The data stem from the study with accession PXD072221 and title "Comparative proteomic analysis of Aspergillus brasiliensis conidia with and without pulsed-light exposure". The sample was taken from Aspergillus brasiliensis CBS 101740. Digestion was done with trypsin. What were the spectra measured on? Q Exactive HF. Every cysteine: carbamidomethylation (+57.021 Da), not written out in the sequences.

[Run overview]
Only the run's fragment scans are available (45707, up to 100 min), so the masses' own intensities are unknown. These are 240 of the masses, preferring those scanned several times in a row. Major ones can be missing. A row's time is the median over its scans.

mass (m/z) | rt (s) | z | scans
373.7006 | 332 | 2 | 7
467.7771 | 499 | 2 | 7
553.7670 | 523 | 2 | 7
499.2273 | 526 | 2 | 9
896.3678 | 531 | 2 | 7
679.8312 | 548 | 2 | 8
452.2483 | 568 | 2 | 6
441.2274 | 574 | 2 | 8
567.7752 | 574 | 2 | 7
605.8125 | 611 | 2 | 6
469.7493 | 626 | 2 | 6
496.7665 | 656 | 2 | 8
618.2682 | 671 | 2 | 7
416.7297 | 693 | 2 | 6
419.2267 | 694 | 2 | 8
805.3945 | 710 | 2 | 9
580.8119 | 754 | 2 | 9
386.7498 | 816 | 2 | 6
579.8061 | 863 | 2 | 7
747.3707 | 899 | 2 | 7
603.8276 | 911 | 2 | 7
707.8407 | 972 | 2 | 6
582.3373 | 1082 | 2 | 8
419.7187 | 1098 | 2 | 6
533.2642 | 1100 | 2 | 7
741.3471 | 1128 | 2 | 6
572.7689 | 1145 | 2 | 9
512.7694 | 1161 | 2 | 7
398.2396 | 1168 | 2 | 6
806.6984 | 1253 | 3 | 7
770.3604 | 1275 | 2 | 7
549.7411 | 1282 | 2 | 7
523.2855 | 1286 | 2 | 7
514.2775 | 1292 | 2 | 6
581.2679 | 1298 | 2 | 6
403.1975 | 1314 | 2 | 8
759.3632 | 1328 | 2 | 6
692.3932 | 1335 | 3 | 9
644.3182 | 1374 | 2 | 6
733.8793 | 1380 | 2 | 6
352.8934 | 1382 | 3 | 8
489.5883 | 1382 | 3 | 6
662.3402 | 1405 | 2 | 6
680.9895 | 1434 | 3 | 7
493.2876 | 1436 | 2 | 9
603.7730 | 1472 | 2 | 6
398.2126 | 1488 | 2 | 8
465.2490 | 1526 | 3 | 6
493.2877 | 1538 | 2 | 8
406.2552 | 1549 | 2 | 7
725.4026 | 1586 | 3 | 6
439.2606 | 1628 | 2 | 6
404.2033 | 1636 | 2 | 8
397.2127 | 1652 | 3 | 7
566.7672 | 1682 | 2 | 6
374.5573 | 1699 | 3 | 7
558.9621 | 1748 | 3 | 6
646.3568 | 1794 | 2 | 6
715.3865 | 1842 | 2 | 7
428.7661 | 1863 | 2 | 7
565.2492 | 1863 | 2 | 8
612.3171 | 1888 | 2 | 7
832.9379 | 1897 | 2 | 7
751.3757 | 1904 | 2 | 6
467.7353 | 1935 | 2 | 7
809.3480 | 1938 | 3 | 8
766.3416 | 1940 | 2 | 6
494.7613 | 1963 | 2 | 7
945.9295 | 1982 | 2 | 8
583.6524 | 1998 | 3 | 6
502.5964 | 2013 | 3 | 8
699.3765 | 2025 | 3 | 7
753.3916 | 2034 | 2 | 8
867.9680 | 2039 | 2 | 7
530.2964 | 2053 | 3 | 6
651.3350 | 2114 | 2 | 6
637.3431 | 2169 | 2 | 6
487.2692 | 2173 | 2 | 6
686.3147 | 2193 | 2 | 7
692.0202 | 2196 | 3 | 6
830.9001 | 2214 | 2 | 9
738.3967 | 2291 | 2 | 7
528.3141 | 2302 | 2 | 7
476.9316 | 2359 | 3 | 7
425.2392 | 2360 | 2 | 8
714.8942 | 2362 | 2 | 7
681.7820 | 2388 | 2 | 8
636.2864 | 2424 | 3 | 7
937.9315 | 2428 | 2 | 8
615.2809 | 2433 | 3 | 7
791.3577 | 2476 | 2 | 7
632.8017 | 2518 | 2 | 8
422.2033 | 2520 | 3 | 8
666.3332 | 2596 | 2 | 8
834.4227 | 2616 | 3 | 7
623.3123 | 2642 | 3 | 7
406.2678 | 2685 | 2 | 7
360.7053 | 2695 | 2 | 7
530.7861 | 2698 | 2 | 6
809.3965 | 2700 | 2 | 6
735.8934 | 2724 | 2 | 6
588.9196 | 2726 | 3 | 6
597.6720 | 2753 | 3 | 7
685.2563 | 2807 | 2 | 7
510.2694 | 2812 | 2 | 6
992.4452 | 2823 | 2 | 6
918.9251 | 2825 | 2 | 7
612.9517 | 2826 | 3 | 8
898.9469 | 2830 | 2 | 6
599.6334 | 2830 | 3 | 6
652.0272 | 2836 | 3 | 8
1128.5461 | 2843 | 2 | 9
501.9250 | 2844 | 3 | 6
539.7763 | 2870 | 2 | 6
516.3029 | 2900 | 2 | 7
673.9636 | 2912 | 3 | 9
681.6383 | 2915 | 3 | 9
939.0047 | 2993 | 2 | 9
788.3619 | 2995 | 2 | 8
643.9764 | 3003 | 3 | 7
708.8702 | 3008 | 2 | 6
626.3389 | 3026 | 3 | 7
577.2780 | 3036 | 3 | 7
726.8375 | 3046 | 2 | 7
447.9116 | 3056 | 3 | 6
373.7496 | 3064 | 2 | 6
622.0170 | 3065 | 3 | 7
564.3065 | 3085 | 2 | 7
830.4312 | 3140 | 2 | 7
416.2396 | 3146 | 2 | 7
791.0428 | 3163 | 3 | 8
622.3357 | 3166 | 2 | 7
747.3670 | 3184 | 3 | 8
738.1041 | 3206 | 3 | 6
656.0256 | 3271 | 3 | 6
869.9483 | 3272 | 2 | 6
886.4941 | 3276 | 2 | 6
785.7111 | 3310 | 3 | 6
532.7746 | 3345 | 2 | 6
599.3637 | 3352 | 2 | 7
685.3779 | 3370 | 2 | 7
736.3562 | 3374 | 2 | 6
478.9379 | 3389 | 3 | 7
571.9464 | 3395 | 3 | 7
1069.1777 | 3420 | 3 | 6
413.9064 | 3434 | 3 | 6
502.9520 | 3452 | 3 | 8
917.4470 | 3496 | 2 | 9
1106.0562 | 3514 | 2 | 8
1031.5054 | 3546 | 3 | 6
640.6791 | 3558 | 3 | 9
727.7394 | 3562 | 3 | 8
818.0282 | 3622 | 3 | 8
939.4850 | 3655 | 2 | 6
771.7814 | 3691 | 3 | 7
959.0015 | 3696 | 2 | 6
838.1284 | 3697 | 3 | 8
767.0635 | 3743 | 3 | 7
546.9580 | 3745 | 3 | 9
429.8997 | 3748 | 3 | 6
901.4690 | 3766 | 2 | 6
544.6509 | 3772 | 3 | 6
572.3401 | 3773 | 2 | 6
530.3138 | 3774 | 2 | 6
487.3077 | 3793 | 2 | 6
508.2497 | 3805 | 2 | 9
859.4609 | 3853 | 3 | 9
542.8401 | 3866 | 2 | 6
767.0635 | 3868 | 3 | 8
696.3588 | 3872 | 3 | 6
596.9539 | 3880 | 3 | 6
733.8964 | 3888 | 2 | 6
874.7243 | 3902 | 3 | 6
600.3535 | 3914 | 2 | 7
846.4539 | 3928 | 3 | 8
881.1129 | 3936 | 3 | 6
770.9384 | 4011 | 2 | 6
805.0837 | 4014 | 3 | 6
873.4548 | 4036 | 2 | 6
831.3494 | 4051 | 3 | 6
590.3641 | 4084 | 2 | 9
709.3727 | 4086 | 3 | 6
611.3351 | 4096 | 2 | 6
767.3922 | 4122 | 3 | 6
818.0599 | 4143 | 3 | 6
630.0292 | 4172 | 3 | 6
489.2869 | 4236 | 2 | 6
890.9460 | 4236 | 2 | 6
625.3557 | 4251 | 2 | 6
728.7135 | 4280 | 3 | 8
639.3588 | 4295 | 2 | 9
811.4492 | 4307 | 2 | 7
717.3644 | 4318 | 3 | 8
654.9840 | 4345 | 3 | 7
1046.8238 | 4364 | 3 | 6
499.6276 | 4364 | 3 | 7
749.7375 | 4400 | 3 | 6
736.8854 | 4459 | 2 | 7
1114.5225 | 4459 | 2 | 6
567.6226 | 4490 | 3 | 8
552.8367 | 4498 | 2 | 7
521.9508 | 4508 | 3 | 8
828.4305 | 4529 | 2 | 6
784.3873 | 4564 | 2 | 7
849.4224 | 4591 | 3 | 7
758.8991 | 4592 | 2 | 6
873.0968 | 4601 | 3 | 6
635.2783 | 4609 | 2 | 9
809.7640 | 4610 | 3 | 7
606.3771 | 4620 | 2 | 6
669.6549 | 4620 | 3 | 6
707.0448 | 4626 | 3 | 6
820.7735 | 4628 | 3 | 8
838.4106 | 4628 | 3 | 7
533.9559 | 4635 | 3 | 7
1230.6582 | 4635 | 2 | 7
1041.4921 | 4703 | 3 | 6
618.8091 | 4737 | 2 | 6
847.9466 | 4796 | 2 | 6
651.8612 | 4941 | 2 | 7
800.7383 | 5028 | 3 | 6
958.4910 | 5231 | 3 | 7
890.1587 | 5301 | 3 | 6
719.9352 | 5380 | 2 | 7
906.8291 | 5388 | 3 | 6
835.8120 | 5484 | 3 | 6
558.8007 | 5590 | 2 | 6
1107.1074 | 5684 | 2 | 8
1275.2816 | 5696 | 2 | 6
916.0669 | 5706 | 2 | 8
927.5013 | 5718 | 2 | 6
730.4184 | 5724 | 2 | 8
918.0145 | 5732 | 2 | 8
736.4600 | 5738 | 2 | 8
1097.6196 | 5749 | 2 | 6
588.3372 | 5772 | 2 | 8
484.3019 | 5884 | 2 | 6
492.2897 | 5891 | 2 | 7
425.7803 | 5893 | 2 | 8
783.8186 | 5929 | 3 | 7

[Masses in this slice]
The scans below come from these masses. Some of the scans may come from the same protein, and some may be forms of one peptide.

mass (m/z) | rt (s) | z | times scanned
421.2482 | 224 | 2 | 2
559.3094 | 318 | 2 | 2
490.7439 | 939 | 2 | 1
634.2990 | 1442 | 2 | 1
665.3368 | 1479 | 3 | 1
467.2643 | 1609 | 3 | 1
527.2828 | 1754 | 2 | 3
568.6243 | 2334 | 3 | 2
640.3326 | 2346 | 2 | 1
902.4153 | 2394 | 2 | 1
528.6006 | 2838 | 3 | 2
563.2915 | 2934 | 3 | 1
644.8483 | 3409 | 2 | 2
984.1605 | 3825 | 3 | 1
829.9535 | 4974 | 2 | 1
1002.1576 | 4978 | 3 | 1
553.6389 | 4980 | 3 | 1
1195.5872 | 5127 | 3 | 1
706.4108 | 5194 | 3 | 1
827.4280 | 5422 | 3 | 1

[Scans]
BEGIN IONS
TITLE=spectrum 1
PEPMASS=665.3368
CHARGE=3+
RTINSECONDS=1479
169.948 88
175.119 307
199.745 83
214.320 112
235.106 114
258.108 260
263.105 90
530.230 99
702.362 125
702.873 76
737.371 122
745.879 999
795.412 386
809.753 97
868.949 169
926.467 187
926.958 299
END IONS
Ions assigned:
175.119 → y1 +R
702.362 → y13++
745.879 → y14++ +S
795.412 → y15++ +V
868.949 → y16++ +F
926.467 → y17++ +D
258.108 → b3 +AAD
737.371 → y14-NH3++
Sequence: AADFVSAGSGETREEALKR
Conf.: good, 90%
Close rivals: -

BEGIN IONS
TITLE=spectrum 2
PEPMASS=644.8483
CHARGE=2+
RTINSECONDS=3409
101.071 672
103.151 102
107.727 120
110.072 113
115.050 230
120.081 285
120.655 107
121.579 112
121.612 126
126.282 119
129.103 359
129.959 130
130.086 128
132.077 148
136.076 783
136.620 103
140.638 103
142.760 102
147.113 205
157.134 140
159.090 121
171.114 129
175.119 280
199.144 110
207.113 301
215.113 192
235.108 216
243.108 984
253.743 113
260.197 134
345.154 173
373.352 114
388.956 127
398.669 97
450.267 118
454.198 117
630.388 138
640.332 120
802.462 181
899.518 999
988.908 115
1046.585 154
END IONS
Ions assigned:
147.113 → y1 +K
260.197 → y2 +L
630.388 → y6
802.462 → y8 +TA
899.518 → y9 +P
450.267 → y9++
1046.585 → y10 +F
115.050 → b2 +GG
243.108 → b3 +Q
129.103 → y1-H2O
130.086 → y1-NH3
215.113 → a3
101.071 → imm Q
120.081 → imm F
Sequence: GGQFPTALEGALK
Conf.: firm, 99%
Close rivals: -

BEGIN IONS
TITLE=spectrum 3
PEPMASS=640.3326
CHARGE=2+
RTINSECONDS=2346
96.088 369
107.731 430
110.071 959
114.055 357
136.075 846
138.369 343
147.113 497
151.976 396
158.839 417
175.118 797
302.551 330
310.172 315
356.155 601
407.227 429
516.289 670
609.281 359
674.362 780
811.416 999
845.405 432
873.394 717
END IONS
Ions assigned:
175.118 → y1 +R
516.289 → y4 +PPF
674.362 → y6 +SA
811.416 → y7 +H
114.055 → b1 +(ac)-A
356.155 → b3 +NQ
110.071 → imm H
Sequence: (ac)-ANQLHSAPPFR
Conf.: firm, 99%
Close rivals: -

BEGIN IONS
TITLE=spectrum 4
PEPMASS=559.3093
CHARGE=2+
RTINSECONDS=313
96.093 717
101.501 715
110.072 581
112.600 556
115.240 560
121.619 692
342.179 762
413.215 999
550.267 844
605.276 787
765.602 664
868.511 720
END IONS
Ions assigned:
413.215 → y3 +HEK
550.267 → y4 +H
342.179 → b3 +VNQ
110.072 → imm H
Sequence: VNQILHHEK
Conf.: good, 90%
Close rivals: -

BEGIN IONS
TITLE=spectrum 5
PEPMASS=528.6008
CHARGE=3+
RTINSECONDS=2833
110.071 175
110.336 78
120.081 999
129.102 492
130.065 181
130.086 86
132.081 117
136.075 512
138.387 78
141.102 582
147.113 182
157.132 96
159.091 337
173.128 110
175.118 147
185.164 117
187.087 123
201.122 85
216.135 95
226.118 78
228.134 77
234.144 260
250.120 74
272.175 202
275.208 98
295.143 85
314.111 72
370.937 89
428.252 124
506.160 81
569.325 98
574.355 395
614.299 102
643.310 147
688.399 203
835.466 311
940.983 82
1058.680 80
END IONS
Ions assigned: none made
Sequence: unknown

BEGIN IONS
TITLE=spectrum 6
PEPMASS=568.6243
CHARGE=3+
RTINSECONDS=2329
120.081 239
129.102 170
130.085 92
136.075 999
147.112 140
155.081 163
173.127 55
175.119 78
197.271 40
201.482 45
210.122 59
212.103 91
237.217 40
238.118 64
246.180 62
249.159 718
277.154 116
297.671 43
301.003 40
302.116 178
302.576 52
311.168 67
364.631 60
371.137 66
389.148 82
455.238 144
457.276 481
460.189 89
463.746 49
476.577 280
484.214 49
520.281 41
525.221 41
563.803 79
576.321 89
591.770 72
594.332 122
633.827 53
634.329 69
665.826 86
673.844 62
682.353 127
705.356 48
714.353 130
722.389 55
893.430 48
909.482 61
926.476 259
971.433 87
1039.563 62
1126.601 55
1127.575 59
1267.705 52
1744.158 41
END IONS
Ions assigned:
147.112 → y1 +K
246.180 → y2 +V
457.276 → y4 +PN
594.332 → y5 +H
297.671 → y5++
722.389 → y6 +Q
926.476 → y8 +GF
463.746 → y8++
1039.563 → y9 +I
520.281 → y9++
1126.601 → y10 +S
563.803 → y10++
665.826 → y12++ +GM(ox)
714.353 → y13++ +P
476.577 → y13+++
277.154 → b2 +YL
129.102 → y1-H2O
130.085 → y1-NH3
705.356 → y6-NH3
455.238 → y8-NH3++
633.827 → y12-CH4SO++
682.353 → y13-CH4SO++
249.159 → a2
155.081 → internal PG
212.103 → internal PN
302.116 → internal PGM(ox)
311.168 → internal PNV
389.148 → internal PGM(ox)S
120.081 → imm F
136.075 → imm Y
634.329 → y12-CH4SO++ iso1
Sequence: YLPGM(ox)SIGFQHPNVK
Conf.: firm, 99%
Close rivals: -

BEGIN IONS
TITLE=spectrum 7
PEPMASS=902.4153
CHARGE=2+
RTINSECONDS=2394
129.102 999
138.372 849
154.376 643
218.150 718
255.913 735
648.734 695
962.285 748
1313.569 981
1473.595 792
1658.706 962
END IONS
Ions assigned:
218.150 → y2 +AK
1313.569 → b11
1473.595 → b12 +C
129.102 → y1-H2O
Sequence: GFRFETETDTECIAK
Conf.: tentative, 60%
Close rivals: -

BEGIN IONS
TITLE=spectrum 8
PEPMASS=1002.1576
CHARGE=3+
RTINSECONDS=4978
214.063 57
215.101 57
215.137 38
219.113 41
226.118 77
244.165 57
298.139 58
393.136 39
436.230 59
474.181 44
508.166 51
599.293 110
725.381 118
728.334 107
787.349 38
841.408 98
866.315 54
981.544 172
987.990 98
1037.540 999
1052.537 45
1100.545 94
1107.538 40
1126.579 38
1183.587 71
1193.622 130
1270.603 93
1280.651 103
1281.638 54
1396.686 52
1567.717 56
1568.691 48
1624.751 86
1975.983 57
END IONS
Ions assigned:
981.544 → y9
1183.587 → y11 +SD
1270.603 → y12 +S
987.990 → y18++
1100.545 → y20++ +PQ
219.113 → b2 +AF
787.349 → b8-H2O
Sequence: AFLSDDGVPQPAEFFLSSDPSAIVEHTK
Conf.: tentative, 60%
Close rivals: -

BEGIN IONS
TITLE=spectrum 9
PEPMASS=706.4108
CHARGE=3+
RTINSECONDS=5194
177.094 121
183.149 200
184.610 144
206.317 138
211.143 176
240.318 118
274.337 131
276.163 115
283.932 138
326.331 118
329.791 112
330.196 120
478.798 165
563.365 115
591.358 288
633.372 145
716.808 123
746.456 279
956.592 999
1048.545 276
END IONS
Ions assigned:
276.163 → y2 +TR
633.372 → y5 +MIL
746.456 → y6 +I
956.592 → y8 +PI
478.798 → y8++
591.358 → b6
1048.545 → b10
563.365 → a6
183.149 → internal LP-CO
211.143 → internal LP
Sequence: HGVLALVDENLPIIMILTR
Conf.: good, 90%
Close rivals: -

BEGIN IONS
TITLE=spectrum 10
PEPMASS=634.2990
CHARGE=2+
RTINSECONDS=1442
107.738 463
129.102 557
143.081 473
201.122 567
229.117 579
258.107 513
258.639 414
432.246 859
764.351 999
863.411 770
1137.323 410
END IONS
Ions assigned:
764.351 → y8
863.411 → y9 +V
143.081 → b2 +AA
258.107 → b3 +D
Sequence: AADFVSAGSGETR
Conf.: good, 90%
Close rivals: -

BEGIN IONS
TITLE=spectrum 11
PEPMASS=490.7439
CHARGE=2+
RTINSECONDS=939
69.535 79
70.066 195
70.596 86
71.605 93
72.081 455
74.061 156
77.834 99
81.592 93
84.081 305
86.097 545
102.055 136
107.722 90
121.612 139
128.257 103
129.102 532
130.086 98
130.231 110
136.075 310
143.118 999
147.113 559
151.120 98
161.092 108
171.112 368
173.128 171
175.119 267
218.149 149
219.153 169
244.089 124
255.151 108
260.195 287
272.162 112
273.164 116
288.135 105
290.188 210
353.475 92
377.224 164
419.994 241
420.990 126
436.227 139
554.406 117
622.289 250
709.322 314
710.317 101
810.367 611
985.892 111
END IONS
Ions assigned:
175.119 → y1 +R
436.227 → y3 +FN
622.289 → y5 +GE
709.322 → y6 +S
810.367 → y7 +T
171.112 → b2 +AV
272.162 → b3 +T
143.118 → a2
72.081 → imm V
74.061 → imm T
102.055 → imm E
Sequence: AVTSGEFNR
Conf.: firm, 99%
Close rivals: -

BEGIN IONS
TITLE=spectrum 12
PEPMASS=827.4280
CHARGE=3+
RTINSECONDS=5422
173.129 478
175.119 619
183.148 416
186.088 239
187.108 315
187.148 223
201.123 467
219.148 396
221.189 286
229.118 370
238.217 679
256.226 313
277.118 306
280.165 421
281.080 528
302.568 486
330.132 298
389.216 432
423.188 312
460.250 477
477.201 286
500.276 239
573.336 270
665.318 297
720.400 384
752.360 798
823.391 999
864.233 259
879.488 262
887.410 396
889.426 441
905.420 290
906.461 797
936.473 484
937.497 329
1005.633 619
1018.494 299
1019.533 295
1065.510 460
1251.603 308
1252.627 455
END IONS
Ions assigned:
175.119 → y1 +R
665.318 → y5
752.360 → y6 +S
823.391 → y7 +A
936.473 → y8 +L
1065.510 → y9 +E
1251.603 → y11 +SV
905.420 → b8
1018.494 → b9 +I
887.410 → b8-H2O
Sequence: GVFEELTEIPISVELASDFLDR via the M+1 peak
Conf.: good, 90%
Close rivals: -

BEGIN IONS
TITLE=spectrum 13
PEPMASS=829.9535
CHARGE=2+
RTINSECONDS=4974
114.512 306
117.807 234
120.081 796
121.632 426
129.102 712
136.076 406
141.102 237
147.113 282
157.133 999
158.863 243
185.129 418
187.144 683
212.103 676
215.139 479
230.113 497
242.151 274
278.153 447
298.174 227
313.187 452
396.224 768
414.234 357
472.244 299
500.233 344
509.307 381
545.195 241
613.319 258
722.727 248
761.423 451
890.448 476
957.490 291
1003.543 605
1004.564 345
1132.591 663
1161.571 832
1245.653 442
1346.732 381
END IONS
Ions assigned:
147.113 → y1 +K
278.153 → y2 +M
761.423 → y6
1003.543 → y8 +LE
1132.591 → y9 +E
1346.732 → y11 +TI
185.129 → b2 +AI
313.187 → b3 +Q
414.234 → b4 +T
129.102 → y1-H2O
396.224 → b4-H2O
509.307 → b5-H2O
157.133 → a2
187.144 → internal TI-CO
212.103 → internal QT-H2O
215.139 → internal TI
230.113 → internal QT
242.151 → internal IQ
472.244 → internal QTIE
500.233 → internal ELQE
Sequence: AIQTIELELQEIMK
Conf.: firm, 99%
Close rivals: -

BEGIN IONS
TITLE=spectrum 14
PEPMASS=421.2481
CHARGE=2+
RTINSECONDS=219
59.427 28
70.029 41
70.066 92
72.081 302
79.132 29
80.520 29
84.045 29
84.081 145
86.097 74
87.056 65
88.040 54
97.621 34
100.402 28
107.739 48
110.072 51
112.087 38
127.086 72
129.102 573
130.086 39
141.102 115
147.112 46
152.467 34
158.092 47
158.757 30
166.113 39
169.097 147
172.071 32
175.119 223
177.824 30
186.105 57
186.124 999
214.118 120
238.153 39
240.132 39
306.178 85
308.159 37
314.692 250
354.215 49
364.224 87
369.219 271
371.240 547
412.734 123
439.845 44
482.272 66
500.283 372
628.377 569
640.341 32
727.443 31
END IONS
Ions assigned:
175.119 → y1 +R
371.240 → y3 +PV
500.283 → y4 +E
628.377 → y5 +K
314.692 → y5++
727.443 → y6 +V
364.224 → y6++
214.118 → b2 +NV
158.092 → y1-NH3
354.215 → y3-NH3
482.272 → y4-H2O
306.178 → y5-NH3++
87.056 → a1
186.124 → a2
412.734 → parent-NH3++
70.066 → imm P
72.081 → imm V
84.045 → imm E-H2O
84.081 → imm K-NH3
112.087 → imm R-NH3
Sequence: NVKEPVR
Conf.: firm, 99%
Close rivals: -

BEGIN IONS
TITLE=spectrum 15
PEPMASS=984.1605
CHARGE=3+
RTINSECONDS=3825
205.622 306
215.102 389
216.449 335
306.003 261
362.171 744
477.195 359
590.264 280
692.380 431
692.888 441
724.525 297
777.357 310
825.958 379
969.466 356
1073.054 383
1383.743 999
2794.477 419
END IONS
Ions assigned:
1383.743 → y13
692.380 → y13++
825.958 → y16++ +GPL
1073.054 → y20++
215.102 → b2 +VD
362.171 → b3 +F
477.195 → internal DFVD
Sequence: VDFVDVEYSEDGPLPAEQASQNVAIKK via the M+2 peak
Conf.: tentative, 60%
Close rivals: -

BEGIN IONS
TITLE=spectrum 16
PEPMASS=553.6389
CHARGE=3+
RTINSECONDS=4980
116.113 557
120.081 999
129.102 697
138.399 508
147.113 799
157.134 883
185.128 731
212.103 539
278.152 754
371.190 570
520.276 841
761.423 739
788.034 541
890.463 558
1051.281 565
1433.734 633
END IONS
Same neutral mass as scan 13, at another charge and at about the same time. Shared peaks include that scan's b2, y1, y2 and y6.
Ions assigned:
147.113 → y1 +K
278.152 → y2 +M
520.276 → y4 +EI
761.423 → y6 +LQ
890.463 → y7 +E
185.128 → b2 +AI
129.102 → y1-H2O
157.134 → a2
371.190 → internal ELQ
Sequence: AIQTIELELQEIMK
Conf.: good, 90%
Close rivals: -

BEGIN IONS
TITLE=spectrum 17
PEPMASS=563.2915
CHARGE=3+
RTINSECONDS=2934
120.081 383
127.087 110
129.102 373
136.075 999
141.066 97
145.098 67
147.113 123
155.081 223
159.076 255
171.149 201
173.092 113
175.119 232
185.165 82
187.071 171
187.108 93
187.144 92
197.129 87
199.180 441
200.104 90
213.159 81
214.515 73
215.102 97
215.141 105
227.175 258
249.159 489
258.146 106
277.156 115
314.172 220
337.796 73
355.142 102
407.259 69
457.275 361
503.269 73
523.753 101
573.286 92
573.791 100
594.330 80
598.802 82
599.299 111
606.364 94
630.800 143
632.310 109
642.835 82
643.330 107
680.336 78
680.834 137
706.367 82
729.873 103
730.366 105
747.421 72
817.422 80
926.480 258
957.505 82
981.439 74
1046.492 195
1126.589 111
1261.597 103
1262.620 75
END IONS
Against scan 6, this peptide measures about 16.00 Da lighter. Recurring here: scan 6's b2, y1, y4, y5, y8 and y10. Moved by the same mass, divided by the ion's charge: scan 6's y13++ to 706.367.
Ions assigned:
147.113 → y1 +K
457.275 → y4 +PNV
594.330 → y5 +H
926.480 → y8 +GFQ
1126.589 → y10 +SI
706.367 → y13++ +PGM
277.156 → b2 +YL
129.102 → y1-H2O
249.159 → a2
120.081 → imm F
136.075 → imm Y
Sequence: YLPGMSIGFQHPNVK
Conf.: good, 90%
Close rivals: -

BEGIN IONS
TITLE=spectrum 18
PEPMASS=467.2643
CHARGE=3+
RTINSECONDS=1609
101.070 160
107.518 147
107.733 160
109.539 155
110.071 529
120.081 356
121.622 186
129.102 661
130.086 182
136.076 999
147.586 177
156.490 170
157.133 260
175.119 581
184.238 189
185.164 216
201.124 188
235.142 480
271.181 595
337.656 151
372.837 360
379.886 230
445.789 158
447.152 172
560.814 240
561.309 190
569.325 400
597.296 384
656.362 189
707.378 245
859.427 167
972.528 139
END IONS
Ions assigned: none made
Sequence: none found

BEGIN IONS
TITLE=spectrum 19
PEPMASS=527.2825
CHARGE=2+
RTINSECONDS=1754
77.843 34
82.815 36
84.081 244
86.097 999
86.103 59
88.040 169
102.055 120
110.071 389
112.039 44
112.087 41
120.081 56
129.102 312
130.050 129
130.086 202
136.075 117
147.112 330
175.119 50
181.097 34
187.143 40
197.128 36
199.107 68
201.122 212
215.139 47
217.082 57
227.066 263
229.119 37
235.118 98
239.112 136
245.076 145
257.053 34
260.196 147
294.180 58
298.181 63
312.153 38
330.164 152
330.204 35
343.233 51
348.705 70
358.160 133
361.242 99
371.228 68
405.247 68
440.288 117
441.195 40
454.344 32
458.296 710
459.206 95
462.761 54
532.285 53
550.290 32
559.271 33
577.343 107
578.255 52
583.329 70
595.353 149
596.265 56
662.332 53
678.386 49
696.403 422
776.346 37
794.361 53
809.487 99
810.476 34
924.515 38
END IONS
Ions assigned:
147.112 → y1 +K
260.196 → y2 +I
361.242 → y3 +T
458.296 → y4 +P
595.353 → y5 +H
298.181 → y5++
696.403 → y6 +T
348.705 → y6++
809.487 → y7 +I
405.247 → y7++
924.515 → y8 +D
462.761 → y8++
130.050 → b1 +(ac)-S
245.076 → b2 +D
358.160 → b3 +I
459.206 → b4 +T
596.265 → b5 +H
794.361 → b7 +PT
129.102 → y1-H2O
130.086 → y1-NH3
343.233 → y3-H2O
440.288 → y4-H2O
577.343 → y5-H2O
678.386 → y6-H2O
227.066 → b2-H2O
441.195 → b4-H2O
578.255 → b5-H2O
102.055 → a1
217.082 → a2
330.164 → a3
181.097 → internal PT-H2O
187.143 → internal IT-CO
197.128 → internal IT-H2O
199.107 → internal PT
201.122 → internal DI-CO
215.139 → internal IT
229.119 → internal DI
235.118 → internal HP
239.112 → internal TH
84.081 → imm K-NH3
86.097 → imm L/I
88.040 → imm D
110.071 → imm H
Sequence: (ac)-SDITHPTIK
Conf.: firm, 99%
Close rivals: -

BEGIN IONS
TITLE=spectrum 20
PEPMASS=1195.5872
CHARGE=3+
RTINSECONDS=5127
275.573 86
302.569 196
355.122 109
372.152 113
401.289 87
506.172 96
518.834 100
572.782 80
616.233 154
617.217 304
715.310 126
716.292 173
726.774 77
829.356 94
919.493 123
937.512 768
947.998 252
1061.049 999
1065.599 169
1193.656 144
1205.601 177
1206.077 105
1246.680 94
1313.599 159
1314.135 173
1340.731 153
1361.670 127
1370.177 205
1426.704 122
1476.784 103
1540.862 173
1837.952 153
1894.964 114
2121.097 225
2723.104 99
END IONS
Ions assigned:
401.289 → y3 +LLR
937.512 → y7
1065.599 → y8 +K
1193.656 → y9 +Q
1340.731 → y10 +F
1540.862 → y12 +SL
1837.952 → y15 +PAE
919.493 → y15++
947.998 → y16++ +G
2121.097 → y18 +PE
1061.049 → y18++
1205.601 → y21++ +SSD
1370.177 → y24++ +ITD
1426.704 → y25++ +I
372.152 → b3 +QNE
1361.670 → y24-NH3++
355.122 → b3-NH3
616.233 → b5-H2O
617.217 → b5-NH3
715.310 → b6-H2O
716.292 → b6-NH3
Sequence: QNEFDVIITDSSDPEGPAESLFQKPYFELLR
Conf.: good, 90%
Close rivals: -

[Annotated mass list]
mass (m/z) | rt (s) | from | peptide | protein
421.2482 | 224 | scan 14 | NVKEPVR | PABS domain-containing protein (A0A1L9UP84)
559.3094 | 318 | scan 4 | VNQILHHEK | PABS domain-containing protein (A0A1L9UP84)
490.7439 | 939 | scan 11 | AVTSGEFNR | Cobalamin-independent methionine synthase MetE C-terminal/archaeal domain-containing protein (A0A1L9USW4)
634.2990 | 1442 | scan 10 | AADFVSAGSGETR | Cobalamin-independent methionine synthase MetE C-terminal/archaeal domain-containing protein (A0A1L9USW4)
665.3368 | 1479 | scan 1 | AADFVSAGSGETREEALKR | Cobalamin-independent methionine synthase MetE C-terminal/archaeal domain-containing protein (A0A1L9USW4)
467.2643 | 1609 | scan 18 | unlabelled | -
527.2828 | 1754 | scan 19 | (ac)-SDITHPTIK | PABS domain-containing protein (A0A1L9UP84)
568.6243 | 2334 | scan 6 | YLPGM(ox)SIGFQHPNVK | PABS domain-containing protein (A0A1L9UP84)
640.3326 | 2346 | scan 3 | (ac)-ANQLHSAPPFR | Cobalamin-independent methionine synthase MetE C-terminal/archaeal domain-containing protein (A0A1L9USW4)
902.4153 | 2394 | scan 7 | GFRFETETDTECIAK (uncertain) | glutamine--fructose-6-phosphate transaminase (isomerizing) (A0A1L9UGQ4), if the peptide is right
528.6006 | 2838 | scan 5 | unlabelled | -
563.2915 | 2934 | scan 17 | YLPGMSIGFQHPNVK | PABS domain-containing protein (A0A1L9UP84)
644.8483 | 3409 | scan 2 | GGQFPTALEGALK | glutamine--fructose-6-phosphate transaminase (isomerizing) (A0A1L9UGQ4)
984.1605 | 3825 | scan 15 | VDFVDVEYSEDGPLPAEQASQNVAIKK via the M+2 peak (uncertain) | glutamine--fructose-6-phosphate transaminase (isomerizing) (A0A1L9UGQ4), if the peptide is right
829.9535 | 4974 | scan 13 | AIQTIELELQEIMK | glutamine--fructose-6-phosphate transaminase (isomerizing) (A0A1L9UGQ4)
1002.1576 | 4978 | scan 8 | AFLSDDGVPQPAEFFLSSDPSAIVEHTK (uncertain) | glutamine--fructose-6-phosphate transaminase (isomerizing) (A0A1L9UGQ4), if the peptide is right
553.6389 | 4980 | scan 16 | AIQTIELELQEIMK | glutamine--fructose-6-phosphate transaminase (isomerizing) (A0A1L9UGQ4)
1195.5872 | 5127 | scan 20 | QNEFDVIITDSSDPEGPAESLFQKPYFELLR | PABS domain-containing protein (A0A1L9UP84)
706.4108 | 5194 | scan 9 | HGVLALVDENLPIIMILTR | glutamine--fructose-6-phosphate transaminase (isomerizing) (A0A1L9UGQ4)
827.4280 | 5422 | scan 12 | GVFEELTEIPISVELASDFLDR via the M+1 peak | glutamine--fructose-6-phosphate transaminase (isomerizing) (A0A1L9UGQ4)

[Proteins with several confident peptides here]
- Scans 1, 3, 10 and 11: 4 peptides of Cobalamin-independent methionine synthase MetE C-terminal/archaeal domain-containing protein (ASPBRDRAFT_193510, A0A1L9USW4). These scans cover residues 2-12, 66-74 and 349-367 of its 408 residues.
- Scans 2, 9, 12, 13 and 16: 4 peptides of glutamine--fructose-6-phosphate transaminase (isomerizing) (ASPBRDRAFT_208488, A0A1L9UGQ4). These scans cover residues 317-330, 398-419, 559-571 and 590-608 of its 694 residues. Scans 7, 8 and 15 may belong here too.
- Scans 4, 6, 14, 17, 19 and 20: 5 peptides of PABS domain-containing protein (ASPBRDRAFT_194500, A0A1L9UP84). These scans cover residues 2-10, 30-38, 129-143, 157-187 and 252-258 of its 293 residues.